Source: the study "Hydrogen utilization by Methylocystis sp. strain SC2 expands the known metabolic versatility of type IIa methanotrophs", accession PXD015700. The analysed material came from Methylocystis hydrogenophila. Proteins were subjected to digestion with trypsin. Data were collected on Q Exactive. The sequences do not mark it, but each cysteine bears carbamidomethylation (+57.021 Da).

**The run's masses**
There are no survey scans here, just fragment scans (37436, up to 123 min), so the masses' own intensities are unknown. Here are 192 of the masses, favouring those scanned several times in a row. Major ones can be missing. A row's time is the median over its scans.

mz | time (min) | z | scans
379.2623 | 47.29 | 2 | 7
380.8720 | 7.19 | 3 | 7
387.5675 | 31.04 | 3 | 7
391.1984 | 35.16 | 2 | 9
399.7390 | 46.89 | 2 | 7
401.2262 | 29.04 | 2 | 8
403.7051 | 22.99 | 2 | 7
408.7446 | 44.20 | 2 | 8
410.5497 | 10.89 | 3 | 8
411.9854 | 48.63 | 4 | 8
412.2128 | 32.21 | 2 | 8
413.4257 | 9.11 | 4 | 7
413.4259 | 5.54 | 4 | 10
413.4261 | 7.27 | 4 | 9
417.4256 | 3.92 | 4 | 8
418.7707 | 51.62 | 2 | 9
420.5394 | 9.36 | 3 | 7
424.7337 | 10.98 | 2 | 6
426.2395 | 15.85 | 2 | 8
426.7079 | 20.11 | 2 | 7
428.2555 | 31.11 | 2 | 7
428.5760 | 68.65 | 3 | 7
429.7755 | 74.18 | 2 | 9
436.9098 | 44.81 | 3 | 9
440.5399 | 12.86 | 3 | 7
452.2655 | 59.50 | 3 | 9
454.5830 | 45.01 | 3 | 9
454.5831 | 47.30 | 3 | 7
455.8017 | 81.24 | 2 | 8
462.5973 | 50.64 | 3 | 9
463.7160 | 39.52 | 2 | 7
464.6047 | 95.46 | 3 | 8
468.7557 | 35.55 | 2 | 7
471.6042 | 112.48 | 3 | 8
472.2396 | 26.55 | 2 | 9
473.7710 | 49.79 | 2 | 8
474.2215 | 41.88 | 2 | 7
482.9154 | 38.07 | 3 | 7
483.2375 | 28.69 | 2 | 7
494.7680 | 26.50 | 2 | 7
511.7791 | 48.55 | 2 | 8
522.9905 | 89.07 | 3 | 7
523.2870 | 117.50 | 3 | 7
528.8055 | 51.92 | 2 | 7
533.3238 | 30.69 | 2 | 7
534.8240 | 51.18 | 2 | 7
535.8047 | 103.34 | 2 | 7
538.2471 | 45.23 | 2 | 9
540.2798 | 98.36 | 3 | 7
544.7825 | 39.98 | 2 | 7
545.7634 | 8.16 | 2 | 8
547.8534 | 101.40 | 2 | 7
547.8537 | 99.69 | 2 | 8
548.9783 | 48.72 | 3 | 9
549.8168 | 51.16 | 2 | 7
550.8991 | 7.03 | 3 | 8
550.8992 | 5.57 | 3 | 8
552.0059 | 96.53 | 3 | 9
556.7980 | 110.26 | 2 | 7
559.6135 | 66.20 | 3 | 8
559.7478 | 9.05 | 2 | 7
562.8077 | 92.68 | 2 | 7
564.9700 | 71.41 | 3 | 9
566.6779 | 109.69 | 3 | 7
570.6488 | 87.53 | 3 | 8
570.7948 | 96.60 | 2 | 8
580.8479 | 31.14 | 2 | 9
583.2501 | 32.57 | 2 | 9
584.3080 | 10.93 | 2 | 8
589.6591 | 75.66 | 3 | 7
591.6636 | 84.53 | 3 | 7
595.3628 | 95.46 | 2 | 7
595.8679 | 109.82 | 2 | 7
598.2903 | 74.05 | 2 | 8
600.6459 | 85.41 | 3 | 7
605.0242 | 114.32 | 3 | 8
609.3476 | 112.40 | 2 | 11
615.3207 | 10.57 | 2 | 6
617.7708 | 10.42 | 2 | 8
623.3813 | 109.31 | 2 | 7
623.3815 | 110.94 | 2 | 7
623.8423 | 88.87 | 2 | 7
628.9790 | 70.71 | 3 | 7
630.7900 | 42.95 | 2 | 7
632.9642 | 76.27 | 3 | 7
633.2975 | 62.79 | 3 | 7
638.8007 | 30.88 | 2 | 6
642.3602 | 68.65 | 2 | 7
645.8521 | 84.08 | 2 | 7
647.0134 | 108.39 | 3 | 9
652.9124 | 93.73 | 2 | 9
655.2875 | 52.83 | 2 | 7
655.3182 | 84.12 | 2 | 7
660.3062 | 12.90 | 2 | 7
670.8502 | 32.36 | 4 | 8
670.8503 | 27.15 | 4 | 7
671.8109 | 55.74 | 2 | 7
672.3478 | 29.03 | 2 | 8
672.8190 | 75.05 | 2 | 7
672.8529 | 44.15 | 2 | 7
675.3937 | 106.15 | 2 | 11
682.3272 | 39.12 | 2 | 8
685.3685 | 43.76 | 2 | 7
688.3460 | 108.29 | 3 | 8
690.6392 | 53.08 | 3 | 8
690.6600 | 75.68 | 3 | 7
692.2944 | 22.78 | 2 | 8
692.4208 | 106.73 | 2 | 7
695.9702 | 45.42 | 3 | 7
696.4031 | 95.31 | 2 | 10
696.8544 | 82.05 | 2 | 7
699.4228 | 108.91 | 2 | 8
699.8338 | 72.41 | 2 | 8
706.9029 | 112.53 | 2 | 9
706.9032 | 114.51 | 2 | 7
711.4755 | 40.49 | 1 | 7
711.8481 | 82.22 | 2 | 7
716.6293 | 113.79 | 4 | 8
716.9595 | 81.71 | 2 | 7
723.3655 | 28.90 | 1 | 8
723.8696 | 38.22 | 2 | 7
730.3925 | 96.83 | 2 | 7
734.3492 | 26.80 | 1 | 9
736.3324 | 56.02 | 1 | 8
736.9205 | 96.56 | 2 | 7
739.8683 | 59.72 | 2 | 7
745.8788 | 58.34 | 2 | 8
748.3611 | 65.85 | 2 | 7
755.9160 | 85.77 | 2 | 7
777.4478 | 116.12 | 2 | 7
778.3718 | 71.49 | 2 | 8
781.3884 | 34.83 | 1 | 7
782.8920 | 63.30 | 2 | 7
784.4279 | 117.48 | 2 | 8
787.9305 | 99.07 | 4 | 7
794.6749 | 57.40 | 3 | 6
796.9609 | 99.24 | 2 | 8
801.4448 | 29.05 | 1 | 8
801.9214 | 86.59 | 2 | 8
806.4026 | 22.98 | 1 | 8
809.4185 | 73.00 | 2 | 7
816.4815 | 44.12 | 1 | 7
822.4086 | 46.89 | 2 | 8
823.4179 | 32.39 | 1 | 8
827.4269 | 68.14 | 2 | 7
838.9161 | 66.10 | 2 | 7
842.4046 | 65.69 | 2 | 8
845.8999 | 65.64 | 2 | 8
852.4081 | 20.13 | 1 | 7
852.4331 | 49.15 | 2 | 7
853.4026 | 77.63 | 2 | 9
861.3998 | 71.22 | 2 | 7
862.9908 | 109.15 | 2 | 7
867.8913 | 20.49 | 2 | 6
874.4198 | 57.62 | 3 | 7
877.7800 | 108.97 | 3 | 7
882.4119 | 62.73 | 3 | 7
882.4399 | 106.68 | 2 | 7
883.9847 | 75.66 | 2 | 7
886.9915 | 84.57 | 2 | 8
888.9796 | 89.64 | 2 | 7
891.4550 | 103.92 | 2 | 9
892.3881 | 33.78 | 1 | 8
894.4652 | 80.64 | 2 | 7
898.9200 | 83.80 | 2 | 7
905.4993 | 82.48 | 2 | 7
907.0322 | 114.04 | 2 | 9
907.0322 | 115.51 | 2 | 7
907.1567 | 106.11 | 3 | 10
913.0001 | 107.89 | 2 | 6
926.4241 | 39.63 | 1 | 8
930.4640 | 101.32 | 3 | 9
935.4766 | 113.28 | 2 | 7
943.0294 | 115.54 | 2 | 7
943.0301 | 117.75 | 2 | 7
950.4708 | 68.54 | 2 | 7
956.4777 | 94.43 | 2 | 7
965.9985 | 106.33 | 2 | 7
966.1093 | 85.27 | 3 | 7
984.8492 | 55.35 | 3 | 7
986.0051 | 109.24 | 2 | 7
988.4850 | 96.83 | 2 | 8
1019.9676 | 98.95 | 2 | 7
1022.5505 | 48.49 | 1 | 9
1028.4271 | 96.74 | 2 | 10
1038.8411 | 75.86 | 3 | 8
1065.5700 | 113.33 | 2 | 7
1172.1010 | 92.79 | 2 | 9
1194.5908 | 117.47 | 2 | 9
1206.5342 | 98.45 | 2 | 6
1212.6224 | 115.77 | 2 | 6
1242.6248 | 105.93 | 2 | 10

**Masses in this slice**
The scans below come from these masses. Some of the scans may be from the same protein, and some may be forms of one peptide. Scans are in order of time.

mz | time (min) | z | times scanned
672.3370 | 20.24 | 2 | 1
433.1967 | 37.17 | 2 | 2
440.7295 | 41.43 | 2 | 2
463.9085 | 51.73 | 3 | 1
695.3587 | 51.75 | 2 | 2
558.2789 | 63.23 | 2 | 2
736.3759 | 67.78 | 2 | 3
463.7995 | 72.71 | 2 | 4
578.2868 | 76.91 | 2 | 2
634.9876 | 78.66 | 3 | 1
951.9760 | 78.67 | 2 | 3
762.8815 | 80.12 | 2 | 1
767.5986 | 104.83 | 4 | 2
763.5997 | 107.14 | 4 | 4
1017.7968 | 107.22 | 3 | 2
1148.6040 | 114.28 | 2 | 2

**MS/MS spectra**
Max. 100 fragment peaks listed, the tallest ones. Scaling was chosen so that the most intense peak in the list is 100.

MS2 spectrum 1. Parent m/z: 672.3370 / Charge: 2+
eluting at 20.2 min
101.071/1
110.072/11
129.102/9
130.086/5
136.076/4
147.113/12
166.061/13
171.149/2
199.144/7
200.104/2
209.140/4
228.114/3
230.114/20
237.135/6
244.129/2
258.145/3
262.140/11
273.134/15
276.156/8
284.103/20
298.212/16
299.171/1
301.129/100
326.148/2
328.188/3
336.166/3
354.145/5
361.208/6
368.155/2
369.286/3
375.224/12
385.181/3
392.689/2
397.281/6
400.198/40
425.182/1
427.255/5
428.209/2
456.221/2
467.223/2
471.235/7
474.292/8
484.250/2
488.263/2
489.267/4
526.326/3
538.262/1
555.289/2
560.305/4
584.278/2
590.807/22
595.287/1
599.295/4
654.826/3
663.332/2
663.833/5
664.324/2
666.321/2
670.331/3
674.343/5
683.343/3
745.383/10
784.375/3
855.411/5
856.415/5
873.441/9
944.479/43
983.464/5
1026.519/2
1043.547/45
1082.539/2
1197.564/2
Fragment matches:
- imm. Q, 101.071
- imm. H, 110.072
- y1-H2O, 129.102
- y1-NH3, 130.086
- imm. Y, 136.076
- y1, 147.113
- AQ internal, 200.104
- HV-CO internal, 209.140
- HV internal, 237.135
- y2-H2O, 244.129
- y2, 262.140
- a2, 273.134
- VAQ internal, 299.171
- b2, 301.129
- y3, 361.208
- AQAN internal, 385.181
- b7 2+, 392.689
- b3, 400.198
- b8 2+, 428.209
- b4, 471.235
- y4, 489.267
- y5, 560.305
- y11 2+, 590.807
- b5, 599.295
- p-H2O 2+, 663.332
- b6, 670.331
- y6, 674.343
- y7, 745.383
- b7, 784.375
- b8, 855.411
- y8-NH3, 856.415
- y8, 873.441
- y9, 944.479
- b9, 983.464
- y10-NH3, 1026.519
- y10, 1043.547
- b10, 1082.539
- b11, 1197.564
Proposed peptide: YHVAQANAQVDK
Confidence: firm, 99%

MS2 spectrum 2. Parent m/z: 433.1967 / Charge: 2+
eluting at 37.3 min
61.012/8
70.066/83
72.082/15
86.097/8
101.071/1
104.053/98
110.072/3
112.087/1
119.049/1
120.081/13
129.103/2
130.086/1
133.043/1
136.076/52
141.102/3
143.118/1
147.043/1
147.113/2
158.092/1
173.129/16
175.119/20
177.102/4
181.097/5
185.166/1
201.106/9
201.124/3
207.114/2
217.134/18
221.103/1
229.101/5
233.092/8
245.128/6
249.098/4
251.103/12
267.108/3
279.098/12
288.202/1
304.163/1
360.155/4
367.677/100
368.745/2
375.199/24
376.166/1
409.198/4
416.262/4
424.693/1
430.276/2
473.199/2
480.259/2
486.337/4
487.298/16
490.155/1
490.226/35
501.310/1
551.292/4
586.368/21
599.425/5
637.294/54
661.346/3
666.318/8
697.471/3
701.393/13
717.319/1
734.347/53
Fragment matches:
- imm. P, 70.066
- imm. M, 104.053
- imm. R-NH3, 112.087
- imm. F, 120.081
- y1-NH3, 158.092
- y1, 175.119
- a2, 201.106
- PF-CO internal, 217.134
- b2, 229.101
- PF internal, 245.128
- y2, 304.163
- PFD internal, 360.155
- y6 2+, 367.677
- y3, 375.199
- b3, 376.166
- y4-NH3, 473.199
- y4, 490.226
- y5, 637.294
- y6-NH3, 717.319
- y6, 734.347
Proposed peptide: MPFDAER
Confidence: firm, 99%

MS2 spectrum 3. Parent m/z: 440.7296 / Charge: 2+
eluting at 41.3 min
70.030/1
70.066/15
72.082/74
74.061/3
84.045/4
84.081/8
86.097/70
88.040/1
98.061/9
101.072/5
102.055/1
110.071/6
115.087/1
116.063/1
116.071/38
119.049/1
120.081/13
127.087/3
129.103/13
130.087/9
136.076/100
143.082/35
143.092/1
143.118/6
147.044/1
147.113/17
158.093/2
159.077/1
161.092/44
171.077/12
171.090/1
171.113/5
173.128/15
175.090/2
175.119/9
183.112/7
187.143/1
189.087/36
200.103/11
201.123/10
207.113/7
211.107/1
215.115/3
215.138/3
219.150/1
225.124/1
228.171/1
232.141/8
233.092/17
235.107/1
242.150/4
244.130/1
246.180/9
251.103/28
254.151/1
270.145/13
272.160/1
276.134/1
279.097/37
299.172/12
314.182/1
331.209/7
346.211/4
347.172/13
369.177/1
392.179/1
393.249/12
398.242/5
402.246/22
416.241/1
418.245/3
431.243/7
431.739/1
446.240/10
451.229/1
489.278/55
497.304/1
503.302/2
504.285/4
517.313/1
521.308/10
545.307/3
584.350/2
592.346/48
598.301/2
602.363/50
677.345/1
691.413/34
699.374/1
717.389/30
Fragment matches:
- imm. V, 72.082
- imm. L/I, 86.097
- imm. D, 88.040
- imm. Y, 136.076
- AV-CO internal, 143.118
- y1-NH3, 158.093
- SA internal, 159.077
- AV internal, 171.113
- LS-CO internal, 173.128
- y1, 175.119
- LS-H2O internal, 183.112
- LS internal, 201.123
- y2-NH3, 215.115
- y2, 232.141
- a2, 251.103
- LSA-H2O internal, 254.151
- LSA internal, 272.160
- b2, 279.097
- y3-NH3, 314.182
- y3, 331.209
- b3, 392.179
- y4, 402.246
- y5, 489.278
- y6-H2O, 584.350
- y6, 602.363
- y7-H2O, 699.374
- y7, 717.389
Proposed peptide: YDLSAVGR
Confidence: firm, 99%
Another precursor seems to contribute: STVAQFVK/2 at m/z 440.25, with y1 147.113, b2 189.087, y2 246.180, y3 393.249, y4 521.308, y5 592.346, y6 691.413

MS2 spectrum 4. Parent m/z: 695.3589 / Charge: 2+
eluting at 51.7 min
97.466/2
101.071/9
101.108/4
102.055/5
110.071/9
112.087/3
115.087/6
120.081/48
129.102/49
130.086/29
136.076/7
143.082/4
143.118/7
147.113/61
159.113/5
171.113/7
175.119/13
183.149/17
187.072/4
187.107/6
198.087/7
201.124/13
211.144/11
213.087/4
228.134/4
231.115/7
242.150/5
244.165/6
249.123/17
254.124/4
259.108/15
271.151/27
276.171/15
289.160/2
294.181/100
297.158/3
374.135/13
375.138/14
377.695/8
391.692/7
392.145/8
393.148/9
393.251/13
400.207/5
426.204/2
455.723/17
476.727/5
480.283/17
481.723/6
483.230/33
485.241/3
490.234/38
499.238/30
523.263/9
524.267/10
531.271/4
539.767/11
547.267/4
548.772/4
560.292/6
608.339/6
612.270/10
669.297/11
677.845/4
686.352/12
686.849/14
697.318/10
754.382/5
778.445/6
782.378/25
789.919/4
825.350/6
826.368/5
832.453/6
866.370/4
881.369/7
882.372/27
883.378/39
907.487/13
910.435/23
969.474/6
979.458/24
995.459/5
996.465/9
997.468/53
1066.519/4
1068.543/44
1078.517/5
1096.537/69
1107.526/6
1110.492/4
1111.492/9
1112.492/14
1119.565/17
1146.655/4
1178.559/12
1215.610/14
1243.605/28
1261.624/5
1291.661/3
Fragment matches:
- imm. Q, 101.071
- imm. K, 101.108
- imm. E, 102.055
- imm. R-NH3, 112.087
- imm. F, 120.081
- y1-H2O, 129.102
- y1-NH3, 130.086
- GL-CO internal, 143.118
- y1, 147.113
- SV-CO internal, 159.113
- GL internal, 171.113
- EG internal, 187.072
- SV internal, 187.107
- PD internal, 213.087
- LQ internal, 242.150
- b3-NH3, 254.124
- b3, 271.151
- y2-H2O, 276.171
- y2, 294.181
- b8 2+, 391.692
- y3, 393.251
- b9 2+, 455.723
- y4, 480.283
- b5, 483.230
- b10-H2O 2+, 490.234
- b10 2+, 499.238
- b11-H2O 2+, 539.767
- b11 2+, 548.772
- y10 2+, 560.292
- y5, 608.339
- b6, 612.270
- b7, 669.297
- p-H2O 2+, 686.352
- p-NH3 2+, 686.849
- a8, 754.382
- y7, 778.445
- b8, 782.378
- y8, 907.487
- b9, 910.435
- a10, 969.474
- b10-H2O, 979.458
- b10, 997.468
- a11, 1068.543
- b11-H2O, 1078.517
- b11, 1096.537
- y10, 1119.565
- a12, 1215.610
- b12, 1243.605
Proposed peptide: GGRPDEGLQSVFK
Confidence: firm, 99%

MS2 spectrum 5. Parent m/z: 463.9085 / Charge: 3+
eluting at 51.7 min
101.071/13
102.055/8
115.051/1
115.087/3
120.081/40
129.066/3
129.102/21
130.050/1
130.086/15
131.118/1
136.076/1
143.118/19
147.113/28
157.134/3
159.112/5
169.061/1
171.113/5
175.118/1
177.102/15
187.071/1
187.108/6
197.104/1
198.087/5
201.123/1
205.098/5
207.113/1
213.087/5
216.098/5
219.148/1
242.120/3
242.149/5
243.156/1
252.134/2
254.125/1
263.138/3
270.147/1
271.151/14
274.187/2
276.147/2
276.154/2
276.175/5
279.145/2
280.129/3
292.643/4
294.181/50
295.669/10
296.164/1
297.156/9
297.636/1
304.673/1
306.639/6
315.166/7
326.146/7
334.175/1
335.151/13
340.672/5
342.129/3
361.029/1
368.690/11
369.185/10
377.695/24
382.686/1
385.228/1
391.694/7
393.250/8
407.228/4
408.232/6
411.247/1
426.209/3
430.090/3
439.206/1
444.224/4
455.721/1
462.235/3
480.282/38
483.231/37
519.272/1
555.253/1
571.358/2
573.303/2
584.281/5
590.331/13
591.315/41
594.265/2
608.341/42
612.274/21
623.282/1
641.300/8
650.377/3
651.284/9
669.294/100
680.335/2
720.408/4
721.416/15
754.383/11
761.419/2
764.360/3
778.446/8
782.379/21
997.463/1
The same neutral mass as scan 4, in a different charge state and at about the same time. The peaks in common include that scan's b9 2+, b10, y1, y2, y3, y4, y5 and y7.
Fragment matches:
- imm. Q, 101.071
- imm. E, 102.055
- b2, 115.051
- imm. F, 120.081
- y1-H2O, 129.102
- y1-NH3, 130.086
- GL-CO internal, 143.118
- y1, 147.113
- SV-CO internal, 159.112
- EG-H2O internal, 169.061
- GL internal, 171.113
- EG internal, 187.071
- SV internal, 187.108
- QS-H2O internal, 198.087
- PD internal, 213.087
- QS internal, 216.098
- b5 2+, 242.120
- LQ internal, 242.149
- a3, 243.156
- b3-NH3, 254.125
- b3, 271.151
- y2, 294.181
- y5-H2O 2+, 295.669
- QSV-H2O internal, 297.156
- b6-H2O 2+, 297.636
- y5 2+, 304.673
- b6 2+, 306.639
- QSV internal, 315.166
- b7-H2O 2+, 326.146
- SVF internal, 334.175
- b7 2+, 335.151
- PDE internal, 342.129
- RPD internal, 369.185
- b8-H2O 2+, 382.686
- b8 2+, 391.694
- y3, 393.250
- GRPD internal, 426.209
- b9 2+, 455.721
- QSVF internal, 462.235
- y4, 480.282
- b5, 483.231
- a6, 584.281
- y5-H2O, 590.331
- y5-NH3, 591.315
- b6-H2O, 594.265
- y5, 608.341
- b6, 612.274
- a7, 641.300
- b7-H2O, 651.284
- b7, 669.294
- a8, 754.383
- y7-NH3, 761.419
- y7, 778.446
- b8, 782.379
- b10, 997.463
Proposed peptide: GGRPDEGLQSVFK
Confidence: firm, 99%

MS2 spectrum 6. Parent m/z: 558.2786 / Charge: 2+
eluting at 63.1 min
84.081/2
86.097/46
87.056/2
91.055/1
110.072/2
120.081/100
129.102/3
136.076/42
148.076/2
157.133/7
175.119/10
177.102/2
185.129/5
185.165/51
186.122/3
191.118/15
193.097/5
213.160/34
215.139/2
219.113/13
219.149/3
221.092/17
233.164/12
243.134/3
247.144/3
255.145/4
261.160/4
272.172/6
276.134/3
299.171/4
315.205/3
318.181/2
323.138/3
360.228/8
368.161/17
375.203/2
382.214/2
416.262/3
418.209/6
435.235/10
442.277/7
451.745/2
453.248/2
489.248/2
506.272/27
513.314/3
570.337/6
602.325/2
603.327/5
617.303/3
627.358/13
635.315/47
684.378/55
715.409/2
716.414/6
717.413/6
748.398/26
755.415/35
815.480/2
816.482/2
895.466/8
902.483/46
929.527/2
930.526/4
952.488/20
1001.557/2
Fragment matches:
- imm. L/I, 86.097
- imm. F, 120.081
- imm. Y, 136.076
- y1, 175.119
- a2, 193.097
- IE-CO internal, 215.139
- b2, 221.092
- FI-CO internal, 233.164
- IE internal, 243.134
- FI internal, 261.160
- GFI internal, 318.181
- b3, 368.161
- y3-NH3, 418.209
- y3, 435.235
- y4-NH3, 489.248
- y4, 506.272
- y5-H2O, 617.303
- y5, 635.315
- y6, 748.398
- y7, 895.466
- y8, 952.488
Proposed peptide: YGFIEAPYR
Confidence: good, 95%
Next best: YGFIEAYPR [speculative, 5%]
The peaks leave doubt about the order of one residue pair.
Another precursor seems to contribute: AINVLADGAIR/2 at m/z 556.82, with b2 185.129, b3 299.171, y4 416.262, y6 602.325, y7 715.409

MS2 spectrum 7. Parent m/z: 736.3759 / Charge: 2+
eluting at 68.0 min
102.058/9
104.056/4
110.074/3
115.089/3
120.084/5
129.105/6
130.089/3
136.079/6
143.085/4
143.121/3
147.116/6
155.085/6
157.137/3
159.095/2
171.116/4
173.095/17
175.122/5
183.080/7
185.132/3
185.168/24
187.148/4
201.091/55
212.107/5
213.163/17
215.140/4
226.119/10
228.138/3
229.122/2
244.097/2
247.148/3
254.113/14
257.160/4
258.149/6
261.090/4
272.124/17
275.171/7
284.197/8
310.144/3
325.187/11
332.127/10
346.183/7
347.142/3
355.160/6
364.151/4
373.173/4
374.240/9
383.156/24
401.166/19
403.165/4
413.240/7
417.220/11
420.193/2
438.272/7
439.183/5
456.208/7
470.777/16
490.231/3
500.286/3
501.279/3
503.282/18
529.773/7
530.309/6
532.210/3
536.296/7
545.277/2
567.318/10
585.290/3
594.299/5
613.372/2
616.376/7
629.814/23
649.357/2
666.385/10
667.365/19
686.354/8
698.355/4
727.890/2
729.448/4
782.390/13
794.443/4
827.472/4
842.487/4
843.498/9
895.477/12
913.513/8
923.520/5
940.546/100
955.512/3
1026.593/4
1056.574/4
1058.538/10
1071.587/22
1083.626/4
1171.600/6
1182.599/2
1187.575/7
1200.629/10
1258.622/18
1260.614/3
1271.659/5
Fragment matches:
- b3-H2O, 254.113
- y2-H2O, 257.160
- EM internal, 261.090
- b3, 272.124
- y2, 275.171
- PNL internal, 325.187
- AEM internal, 332.127
- a4, 373.173
- y3, 374.240
- b4-H2O, 383.156
- b4, 401.166
- AAEM internal, 403.165
- PNLI internal, 438.272
- y8 2+, 470.777
- y4, 503.282
- b5, 532.210
- y9 2+, 536.296
- PNLIE internal, 567.318
- PNLIEV internal, 666.385
- y6, 729.448
- y7, 843.498
- y8-NH3, 923.520
- y8, 940.546
- y9, 1071.587
- y10, 1200.629
- y11, 1271.659
Proposed peptide: EAAEMPNLIEVQK
Confidence: firm, 99%
Another precursor seems to contribute: VIAEYLDHLAGGGR/2 at m/z 735.89, with b3 284.197, y4 346.183, b4 413.240, y5 417.220, y7 667.365, y8 782.390, y9 895.477, y10 1058.538, y11 1187.575, y12 1258.622

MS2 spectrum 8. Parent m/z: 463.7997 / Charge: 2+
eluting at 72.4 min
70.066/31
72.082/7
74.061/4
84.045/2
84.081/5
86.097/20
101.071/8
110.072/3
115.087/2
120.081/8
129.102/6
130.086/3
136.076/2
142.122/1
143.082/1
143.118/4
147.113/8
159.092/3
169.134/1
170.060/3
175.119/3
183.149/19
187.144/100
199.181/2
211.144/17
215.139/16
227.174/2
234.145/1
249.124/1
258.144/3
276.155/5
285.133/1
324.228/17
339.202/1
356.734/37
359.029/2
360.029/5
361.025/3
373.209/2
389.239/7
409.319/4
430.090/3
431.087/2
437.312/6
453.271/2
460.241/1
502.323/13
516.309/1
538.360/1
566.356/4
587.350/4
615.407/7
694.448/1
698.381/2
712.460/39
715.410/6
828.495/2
Fragment matches:
- imm. P, 70.066
- a1, 74.061
- imm. E-H2O, 84.045
- imm. K-NH3, 84.081
- imm. L/I, 86.097
- y1-H2O, 129.102
- y1-NH3, 130.086
- y1, 147.113
- LP-CO internal, 183.149
- a2, 187.144
- LL-CO internal, 199.181
- LP internal, 211.144
- b2, 215.139
- LL internal, 227.174
- y2-H2O, 258.144
- y2, 276.155
- LPL internal, 324.228
- y6 2+, 356.734
- y3, 389.239
- LPLL internal, 437.312
- y4, 502.323
- b5, 538.360
- PLLLE internal, 566.356
- y5, 615.407
- y6-H2O, 694.448
- y6, 712.460
Proposed peptide: TLPLLLEK
Confidence: tentative, 50%
Next best: TLPLLIEK [tentative, 50%]
Mass alone cannot separate the I and L versions.

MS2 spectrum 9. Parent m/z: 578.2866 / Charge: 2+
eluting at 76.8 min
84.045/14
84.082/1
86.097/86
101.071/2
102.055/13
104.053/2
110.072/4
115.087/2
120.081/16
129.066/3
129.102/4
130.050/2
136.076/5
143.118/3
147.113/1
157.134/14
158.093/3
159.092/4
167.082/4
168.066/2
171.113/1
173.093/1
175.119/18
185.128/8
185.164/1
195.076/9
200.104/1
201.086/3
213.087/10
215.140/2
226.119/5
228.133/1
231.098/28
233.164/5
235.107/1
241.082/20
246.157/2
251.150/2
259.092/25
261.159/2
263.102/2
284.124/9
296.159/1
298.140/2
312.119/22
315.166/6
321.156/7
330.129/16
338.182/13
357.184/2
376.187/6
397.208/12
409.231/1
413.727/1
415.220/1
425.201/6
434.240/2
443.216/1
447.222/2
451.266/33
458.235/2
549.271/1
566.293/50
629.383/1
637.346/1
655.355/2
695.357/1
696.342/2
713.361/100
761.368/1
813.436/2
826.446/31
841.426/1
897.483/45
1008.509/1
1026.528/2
Fragment matches:
- imm. E-H2O, 84.045
- imm. L/I, 86.097
- a1, 102.055
- imm. F, 120.081
- imm. Y, 136.076
- AL-CO internal, 157.134
- y1-NH3, 158.093
- EA-CO internal, 173.093
- y1, 175.119
- AL internal, 185.128
- EA internal, 201.086
- a2, 231.098
- LF-CO internal, 233.164
- FD-CO internal, 235.107
- b2-H2O, 241.082
- b2, 259.092
- LF internal, 261.159
- FD internal, 263.102
- b3-H2O, 312.119
- y2-NH3, 321.156
- b3, 330.129
- y2, 338.182
- y5 2+, 357.184
- LFD internal, 376.187
- y6 2+, 413.727
- a4, 415.220
- b4-H2O, 425.201
- y3-NH3, 434.240
- b4, 443.216
- ALFD internal, 447.222
- y3, 451.266
- y4-NH3, 549.271
- y4, 566.293
- y5-H2O, 695.357
- y5-NH3, 696.342
- y5, 713.361
- y6, 826.446
- y7, 897.483
- y8-H2O, 1008.509
- y8, 1026.528
Proposed peptide: EEALFDIYR
Confidence: firm, 99%

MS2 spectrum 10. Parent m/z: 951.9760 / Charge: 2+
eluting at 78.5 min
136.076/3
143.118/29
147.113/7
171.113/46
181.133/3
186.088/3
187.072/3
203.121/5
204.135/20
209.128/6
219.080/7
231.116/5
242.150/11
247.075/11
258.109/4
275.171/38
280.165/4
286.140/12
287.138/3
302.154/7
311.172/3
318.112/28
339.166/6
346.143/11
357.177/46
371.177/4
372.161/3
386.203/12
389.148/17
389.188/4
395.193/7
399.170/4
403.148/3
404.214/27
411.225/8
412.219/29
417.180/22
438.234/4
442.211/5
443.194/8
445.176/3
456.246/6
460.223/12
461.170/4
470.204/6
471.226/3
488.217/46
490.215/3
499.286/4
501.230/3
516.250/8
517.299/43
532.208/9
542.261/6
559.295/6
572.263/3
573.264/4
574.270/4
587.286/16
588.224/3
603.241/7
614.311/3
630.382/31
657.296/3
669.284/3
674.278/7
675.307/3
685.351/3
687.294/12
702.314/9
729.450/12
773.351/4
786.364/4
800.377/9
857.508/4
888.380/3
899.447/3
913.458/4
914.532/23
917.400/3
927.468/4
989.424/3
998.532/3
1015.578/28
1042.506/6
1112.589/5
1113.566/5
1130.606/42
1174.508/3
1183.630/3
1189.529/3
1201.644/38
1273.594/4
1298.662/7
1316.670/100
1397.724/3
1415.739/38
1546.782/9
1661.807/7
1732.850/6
Fragment matches:
- a2, 143.118
- y1, 147.113
- b2, 171.113
- GQ internal, 186.088
- AD internal, 187.072
- MV-CO internal, 203.121
- y2, 204.135
- DM-CO internal, 219.080
- MV internal, 231.116
- b3, 242.150
- DM internal, 247.075
- EAG internal, 258.109
- y3, 275.171
- VAD internal, 286.140
- ADM internal, 318.112
- b4-H2O, 339.166
- DMV internal, 346.143
- b4, 357.177
- y4-H2O, 386.203
- DADT internal, 403.148
- y4, 404.214
- VADM internal, 417.180
- a5, 460.223
- DMVD internal, 461.170
- b5-H2O, 470.204
- b5, 488.217
- y5-H2O, 499.286
- y5, 517.299
- a6, 559.295
- b6, 587.286
- y6, 630.382
- b7, 702.314
- y7, 729.450
- b8, 773.351
- y8, 857.508
- b9, 888.380
- y9, 914.532
- b10, 989.424
- y10, 1015.578
- y11-H2O, 1112.589
- y11, 1130.606
- b12, 1174.508
- y12-H2O, 1183.630
- y12, 1201.644
- y13-H2O, 1298.662
- y13, 1316.670
- y14-H2O, 1397.724
- y14, 1415.739
- y15, 1546.782
- y16, 1661.807
- y17, 1732.850
Proposed peptide: AVADMVDADTGQVILEAGK
Confidence: firm, 99%

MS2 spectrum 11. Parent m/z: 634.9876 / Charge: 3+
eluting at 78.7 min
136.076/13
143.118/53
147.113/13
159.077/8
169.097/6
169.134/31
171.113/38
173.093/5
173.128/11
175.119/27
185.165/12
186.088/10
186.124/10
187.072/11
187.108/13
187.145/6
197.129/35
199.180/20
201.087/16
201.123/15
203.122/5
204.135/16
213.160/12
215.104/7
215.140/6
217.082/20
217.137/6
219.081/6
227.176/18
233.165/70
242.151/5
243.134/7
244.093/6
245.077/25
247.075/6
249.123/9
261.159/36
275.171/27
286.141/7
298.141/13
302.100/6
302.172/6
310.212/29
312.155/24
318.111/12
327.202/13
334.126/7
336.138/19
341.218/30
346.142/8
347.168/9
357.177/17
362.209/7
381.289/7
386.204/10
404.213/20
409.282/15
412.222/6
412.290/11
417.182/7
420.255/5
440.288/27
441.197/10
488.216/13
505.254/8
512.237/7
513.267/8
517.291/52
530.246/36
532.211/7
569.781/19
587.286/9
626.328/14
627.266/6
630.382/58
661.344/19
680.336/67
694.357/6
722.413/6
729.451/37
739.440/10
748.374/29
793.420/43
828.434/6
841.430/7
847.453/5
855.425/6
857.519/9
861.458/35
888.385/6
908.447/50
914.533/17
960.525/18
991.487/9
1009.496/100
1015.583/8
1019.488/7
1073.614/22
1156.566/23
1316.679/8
The same neutral mass as scan 10, at another charge and at about the same time. Recurring here: scan 10's y4, y5, y6, y7, y8, y9, y10 and y13.
Fragment matches:
- a2, 143.118
- y1, 147.113
- b2, 171.113
- y2-H2O, 186.124
- y2-NH3, 187.108
- y2, 204.135
- b3, 242.151
- y3, 275.171
- VAD internal, 286.141
- DAD internal, 302.100
- ADM internal, 318.111
- QVI internal, 341.218
- DMV internal, 346.142
- b4, 357.177
- y4-H2O, 386.204
- y4, 404.213
- VADM internal, 417.182
- y8-H2O 2+, 420.255
- b5, 488.216
- y5, 517.291
- b6, 587.286
- y6, 630.382
- y7, 729.451
- y8, 857.519
- b9, 888.385
- y9, 914.533
- y10, 1015.583
- y13, 1316.679
Proposed peptide: AVADMVDADTGQVILEAGK
Confidence: firm, 99%

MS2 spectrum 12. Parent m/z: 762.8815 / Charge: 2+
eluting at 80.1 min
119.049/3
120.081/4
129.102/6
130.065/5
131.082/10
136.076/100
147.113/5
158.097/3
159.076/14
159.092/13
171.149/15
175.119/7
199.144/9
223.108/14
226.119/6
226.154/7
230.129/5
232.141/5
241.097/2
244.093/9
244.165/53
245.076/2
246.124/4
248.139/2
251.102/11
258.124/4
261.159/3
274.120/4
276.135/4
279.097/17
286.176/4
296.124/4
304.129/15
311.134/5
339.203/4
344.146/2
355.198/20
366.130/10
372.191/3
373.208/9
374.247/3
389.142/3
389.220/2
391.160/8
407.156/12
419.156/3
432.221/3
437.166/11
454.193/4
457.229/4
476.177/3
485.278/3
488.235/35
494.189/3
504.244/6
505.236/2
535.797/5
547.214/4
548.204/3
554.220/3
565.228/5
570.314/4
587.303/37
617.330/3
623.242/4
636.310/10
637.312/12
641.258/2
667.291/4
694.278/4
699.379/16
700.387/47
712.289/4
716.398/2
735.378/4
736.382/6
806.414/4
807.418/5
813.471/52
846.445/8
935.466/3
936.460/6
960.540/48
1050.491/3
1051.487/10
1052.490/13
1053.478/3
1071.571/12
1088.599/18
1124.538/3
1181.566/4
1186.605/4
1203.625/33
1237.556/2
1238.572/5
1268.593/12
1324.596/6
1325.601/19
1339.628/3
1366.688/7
Fragment matches:
- imm. F, 120.081
- y1-H2O, 129.102
- a2, 131.082
- imm. Y, 136.076
- y1, 147.113
- b2, 159.076
- SY-CO internal, 223.108
- y2-H2O, 226.154
- DQ internal, 244.093
- y2, 244.165
- DE internal, 245.076
- QF-CO internal, 248.139
- SY internal, 251.102
- FL internal, 261.159
- QF internal, 276.135
- YD internal, 279.097
- b3-H2O, 304.129
- VDE internal, 344.146
- y3-H2O, 355.198
- SYD internal, 366.130
- y3, 373.208
- FLL internal, 374.247
- QFL internal, 389.220
- DQF internal, 391.160
- YDQ internal, 407.156
- b4-H2O, 419.156
- b4, 437.166
- LVDE internal, 457.229
- y4, 488.235
- SYDQ internal, 494.189
- DQFL internal, 504.244
- y9-H2O 2+, 535.797
- b5-H2O, 547.214
- b5-NH3, 548.204
- b5, 565.228
- y5, 587.303
- b6-H2O, 694.278
- y6, 700.387
- b6, 712.289
- y7, 813.471
- y8, 960.540
- y9-NH3, 1071.571
- y9, 1088.599
- y10-NH3, 1186.605
- y10, 1203.625
- y11, 1366.688
Proposed peptide: ASYDQFLLVDEPK
Confidence: firm, 99%
Another precursor seems to contribute: VVSWDEAVGFAADR/2 at m/z 761.37, with y1 175.119, b2 199.144, b3 286.176, y4 432.221, y6 636.310, y7 735.378, y8 806.414, y10 1050.491

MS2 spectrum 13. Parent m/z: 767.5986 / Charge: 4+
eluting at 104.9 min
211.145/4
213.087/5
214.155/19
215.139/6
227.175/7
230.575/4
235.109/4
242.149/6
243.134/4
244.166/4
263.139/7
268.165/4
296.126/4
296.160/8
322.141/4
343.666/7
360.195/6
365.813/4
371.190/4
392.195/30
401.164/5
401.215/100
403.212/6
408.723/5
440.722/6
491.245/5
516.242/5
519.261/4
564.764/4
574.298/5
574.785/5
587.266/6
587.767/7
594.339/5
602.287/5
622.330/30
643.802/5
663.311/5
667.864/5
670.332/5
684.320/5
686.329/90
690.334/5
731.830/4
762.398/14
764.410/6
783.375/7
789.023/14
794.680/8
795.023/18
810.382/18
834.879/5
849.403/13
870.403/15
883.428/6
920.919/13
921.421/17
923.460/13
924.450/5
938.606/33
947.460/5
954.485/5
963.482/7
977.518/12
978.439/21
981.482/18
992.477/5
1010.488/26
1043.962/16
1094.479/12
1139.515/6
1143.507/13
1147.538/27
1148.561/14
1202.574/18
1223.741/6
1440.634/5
Fragment matches:
- DP internal, 213.087
- PPT internal, 296.160
- b6 2+, 343.666
- b7 2+, 392.195
- y3, 401.215
- b3, 403.212
- b8 2+, 440.722
- b9 2+, 491.245
- y4, 516.242
- b6-CH4SO, 622.330
- y5, 663.311
- b6, 686.329
- b7, 783.375
- y20 3+, 794.680
- y6, 810.382
- y13 2+, 834.879
- y14 2+, 870.403
- y15 2+, 920.919
- y15 2+ iso1, 921.421
- y7, 923.460
- b9-H2O, 963.482
- y16 2+, 978.439
- b9, 981.482
- y8-H2O, 992.477
- y8, 1010.488
- y17 2+, 1043.962
- y18 2+, 1094.479
Proposed peptide: VM[Oxidation]RPGEPPTMDTAENMFHSLFFDPER
Confidence: firm, 99%

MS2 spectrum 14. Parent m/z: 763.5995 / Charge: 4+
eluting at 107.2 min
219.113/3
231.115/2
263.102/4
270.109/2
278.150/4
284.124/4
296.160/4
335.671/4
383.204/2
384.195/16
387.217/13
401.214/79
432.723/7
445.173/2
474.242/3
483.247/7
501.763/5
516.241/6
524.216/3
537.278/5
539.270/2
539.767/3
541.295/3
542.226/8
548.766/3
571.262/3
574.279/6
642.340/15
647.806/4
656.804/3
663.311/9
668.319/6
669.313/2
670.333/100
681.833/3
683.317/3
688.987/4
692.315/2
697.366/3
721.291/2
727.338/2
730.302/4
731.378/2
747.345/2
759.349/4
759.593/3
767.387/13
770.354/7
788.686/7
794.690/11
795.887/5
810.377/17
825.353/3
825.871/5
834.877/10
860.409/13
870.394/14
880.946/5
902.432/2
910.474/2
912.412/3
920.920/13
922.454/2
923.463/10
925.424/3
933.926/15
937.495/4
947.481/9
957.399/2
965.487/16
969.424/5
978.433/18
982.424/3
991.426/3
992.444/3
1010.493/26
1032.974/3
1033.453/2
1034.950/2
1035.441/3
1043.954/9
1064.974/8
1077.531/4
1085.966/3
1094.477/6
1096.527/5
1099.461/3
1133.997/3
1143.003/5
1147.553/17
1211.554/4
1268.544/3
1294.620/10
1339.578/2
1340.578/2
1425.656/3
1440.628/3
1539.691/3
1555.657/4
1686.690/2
Against scan 13, the neutral mass is about 16.00 Da lighter. The peaks in common include scan 13's y8, y13 2+, y14 2+, y15 2+, y16 2+, y17 2+, y18 2+ and y20 3+. Moved by the same mass, divided by the ion's charge: scan 13's b3 to 387.217, b6 to 670.333, b6 2+ to 335.671, b7 to 767.387, b7 2+ to 384.195.
Fragment matches:
- b2, 231.115
- FD internal, 263.102
- PPT-H2O internal, 278.150
- PGE internal, 284.124
- PPT internal, 296.160
- b6 2+, 335.671
- y3-H2O, 383.204
- b7 2+, 384.195
- b3, 387.217
- y3, 401.214
- b8 2+, 432.723
- PTMD internal, 445.173
- b9-H2O 2+, 474.242
- b9 2+, 483.247
- y4, 516.241
- b10-H2O 2+, 539.767
- b5, 541.295
- PPTMD internal, 542.226
- b10 2+, 548.766
- y9 2+, 574.279
- a6, 642.340
- b12 2+, 656.804
- y5, 663.311
- b6, 670.333
- b13-H2O 2+, 683.317
- p-NH3 4+, 759.349
- p-NH3 4+ iso1, 759.593
- b7, 767.387
- y12 2+, 770.354
- y20 3+, 794.690
- y6, 810.377
- y13-H2O 2+, 825.871
- y13 2+, 834.877
- y14 2+, 870.394
- y15-NH3 2+, 912.412
- y15 2+, 920.920
- y7, 923.463
- a9, 937.495
- b9-H2O, 947.481
- b9, 965.487
- y16-H2O 2+, 969.424
- y16 2+, 978.433
- y8, 1010.493
- y17-H2O 2+, 1034.950
- y17-NH3 2+, 1035.441
- y17 2+, 1043.954
- b19 2+, 1064.974
- y18-NH3 2+, 1085.966
- y18 2+, 1094.477
- b10, 1096.527
- y19-H2O 2+, 1133.997
- y19 2+, 1143.003
- y9, 1147.553
- b11, 1211.554
- y10, 1294.620
- y11, 1425.656
- y12, 1539.691
Proposed peptide: VMRPGEPPTMDTAENMFHSLFFDPER
Confidence: firm, 99%

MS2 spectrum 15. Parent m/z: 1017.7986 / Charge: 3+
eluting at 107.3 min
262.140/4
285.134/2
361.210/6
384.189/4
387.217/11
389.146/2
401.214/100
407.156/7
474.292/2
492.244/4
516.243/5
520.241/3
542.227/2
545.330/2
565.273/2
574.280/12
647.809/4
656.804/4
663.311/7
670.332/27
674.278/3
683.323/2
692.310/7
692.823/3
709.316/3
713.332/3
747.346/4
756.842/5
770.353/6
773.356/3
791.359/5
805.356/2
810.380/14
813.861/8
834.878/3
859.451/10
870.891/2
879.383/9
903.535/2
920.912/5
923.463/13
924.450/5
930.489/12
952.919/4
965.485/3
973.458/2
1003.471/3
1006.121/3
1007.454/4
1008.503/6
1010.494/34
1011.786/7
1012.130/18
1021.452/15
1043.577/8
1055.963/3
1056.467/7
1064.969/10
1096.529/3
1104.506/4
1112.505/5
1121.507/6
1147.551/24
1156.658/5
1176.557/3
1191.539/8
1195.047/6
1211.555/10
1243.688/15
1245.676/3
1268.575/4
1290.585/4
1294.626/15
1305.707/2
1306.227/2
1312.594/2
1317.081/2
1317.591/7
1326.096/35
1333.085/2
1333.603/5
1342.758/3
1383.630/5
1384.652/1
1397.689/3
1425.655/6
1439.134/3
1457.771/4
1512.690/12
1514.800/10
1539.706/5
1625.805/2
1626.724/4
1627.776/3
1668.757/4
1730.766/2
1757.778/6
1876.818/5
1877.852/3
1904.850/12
The same neutral mass as scan 14, at another charge and at about the same time. Recurring here: that scan's y9, y9 2+, y10, y11, y12, y12 2+, y13 2+ and y15 2+.
Fragment matches:
- b5-H2O 2+, 262.140
- FH internal, 285.134
- y3-NH3, 384.189
- b3, 387.217
- y3, 401.214
- y4, 516.243
- PPTMD internal, 542.227
- y9-H2O 2+, 565.273
- y9 2+, 574.280
- y10 2+, 647.809
- b12 2+, 656.804
- y5, 663.311
- b6, 670.332
- b13-H2O 2+, 683.323
- y11 2+, 713.332
- b14 2+, 756.842
- y12 2+, 770.353
- b15-NH3 2+, 805.356
- y6, 810.380
- b15 2+, 813.861
- y13 2+, 834.878
- b16 2+, 879.383
- y15 2+, 920.912
- y7, 923.463
- b17 2+, 952.919
- b9, 965.485
- y8, 1010.494
- p-H2O 3+, 1011.786
- p-NH3 3+, 1012.130
- b18 2+, 1021.452
- b19-H2O 2+, 1055.963
- b19-NH3 2+, 1056.467
- b19 2+, 1064.969
- b10, 1096.529
- b20-H2O 2+, 1112.505
- b20 2+, 1121.507
- y9, 1147.551
- y20 2+, 1191.539
- b21 2+, 1195.047
- b11, 1211.555
- b22 2+, 1268.575
- y10, 1294.626
- b12, 1312.594
- b23-H2O 2+, 1317.081
- b23-NH3 2+, 1317.591
- b23 2+, 1326.096
- y23 2+, 1333.085
- b13, 1383.630
- y11, 1425.655
- b25 2+, 1439.134
- b14, 1512.690
- y12, 1539.706
- b15, 1626.724
- y13, 1668.757
- b16, 1757.778
- b17, 1904.850
Proposed peptide: VMRPGEPPTMDTAENMFHSLFFDPER
Confidence: firm, 99%

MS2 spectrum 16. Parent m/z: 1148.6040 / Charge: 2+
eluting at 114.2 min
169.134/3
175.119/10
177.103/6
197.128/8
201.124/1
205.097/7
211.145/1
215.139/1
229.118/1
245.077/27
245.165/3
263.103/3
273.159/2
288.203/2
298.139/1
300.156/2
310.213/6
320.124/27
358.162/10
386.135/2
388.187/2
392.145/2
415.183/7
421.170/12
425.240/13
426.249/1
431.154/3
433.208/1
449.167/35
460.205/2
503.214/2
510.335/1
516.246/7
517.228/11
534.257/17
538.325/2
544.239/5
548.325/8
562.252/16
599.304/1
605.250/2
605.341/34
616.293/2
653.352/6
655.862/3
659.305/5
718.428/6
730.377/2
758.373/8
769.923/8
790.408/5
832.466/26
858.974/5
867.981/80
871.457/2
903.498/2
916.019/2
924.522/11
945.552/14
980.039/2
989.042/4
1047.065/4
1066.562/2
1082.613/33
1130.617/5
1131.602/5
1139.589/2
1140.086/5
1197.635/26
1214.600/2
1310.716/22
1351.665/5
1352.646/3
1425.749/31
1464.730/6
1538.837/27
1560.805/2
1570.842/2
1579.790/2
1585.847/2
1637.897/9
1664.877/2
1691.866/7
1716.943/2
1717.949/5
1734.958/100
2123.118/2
Fragment matches:
- PV-CO internal, 169.134
- y1, 175.119
- a2, 177.103
- PV internal, 197.128
- LD-CO internal, 201.124
- b2, 205.097
- LP internal, 211.145
- LD internal, 229.118
- DE internal, 245.077
- FD internal, 263.103
- y2, 288.203
- LPV internal, 310.213
- b3, 320.124
- DEL internal, 358.162
- FDE internal, 392.145
- a4, 421.170
- PVLD internal, 425.240
- b4-H2O, 431.154
- b4, 449.167
- a5, 534.257
- PVLDI internal, 538.325
- b5-H2O, 544.239
- y4, 548.325
- b5, 562.252
- y5, 605.341
- PVLDID internal, 653.352
- y11 2+, 655.862
- b6, 659.305
- y6, 718.428
- a7, 730.377
- b7, 758.373
- y13 2+, 769.923
- y7, 832.466
- y15-H2O 2+, 858.974
- y15 2+, 867.981
- b8, 871.457
- y16-NH3 2+, 916.019
- y16 2+, 924.522
- y8, 945.552
- y17-H2O 2+, 980.039
- y17 2+, 989.042
- y9, 1082.613
- p-H2O 2+, 1139.589
- p-NH3 2+, 1140.086
- y10, 1197.635
- b11, 1214.600
- y11, 1310.716
- b12, 1351.665
- y12, 1425.749
- b13, 1464.730
- y13, 1538.837
- y14, 1637.897
- b15, 1691.866
- y15-H2O, 1716.943
- y15, 1734.958
Proposed peptide: GFDELPVLDIDHINIGPYIR
Confidence: firm, 99%

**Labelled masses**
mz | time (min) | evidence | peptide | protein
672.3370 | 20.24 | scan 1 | YHVAQANAQVDK | rpoB
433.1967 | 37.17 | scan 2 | MPFDAER | rpoB
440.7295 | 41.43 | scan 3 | YDLSAVGR | rpoB
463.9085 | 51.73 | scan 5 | GGRPDEGLQSVFK | rpoB
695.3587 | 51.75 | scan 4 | GGRPDEGLQSVFK | rpoB
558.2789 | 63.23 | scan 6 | YGFIEAPYR | rpoB
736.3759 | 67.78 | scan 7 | EAAEMPNLIEVQK | rpoB
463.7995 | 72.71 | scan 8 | TLPLLLEK (I or L uncertain) | rpoB
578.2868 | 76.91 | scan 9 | EEALFDIYR | rpoB
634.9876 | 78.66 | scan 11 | AVADMVDADTGQVILEAGK | rpoB
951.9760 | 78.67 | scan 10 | AVADMVDADTGQVILEAGK | rpoB
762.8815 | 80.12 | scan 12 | ASYDQFLLVDEPK | rpoB
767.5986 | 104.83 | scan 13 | VM[Oxidation]RPGEPPTMDTAENMFHSLFFDPER | rpoB
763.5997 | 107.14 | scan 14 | VMRPGEPPTMDTAENMFHSLFFDPER | rpoB
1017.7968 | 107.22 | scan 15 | VMRPGEPPTMDTAENMFHSLFFDPER | rpoB
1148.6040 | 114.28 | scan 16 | GFDELPVLDIDHINIGPYIR | rpoB

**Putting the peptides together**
- Scans 1, 2, 3, 4, 5, 6, 7, 8, 9, 10, 11, 12, 13, 14, 15 and 16: 12 peptides of DNA-directed RNA polymerase subunit beta (rpoB, A0ABX6EIZ4, Methylocystis rosea). These scans cover residues 24-62, 249-255, 261-279, 333-360, 372-414, 596-604 and 626-637 of its 1378 residues.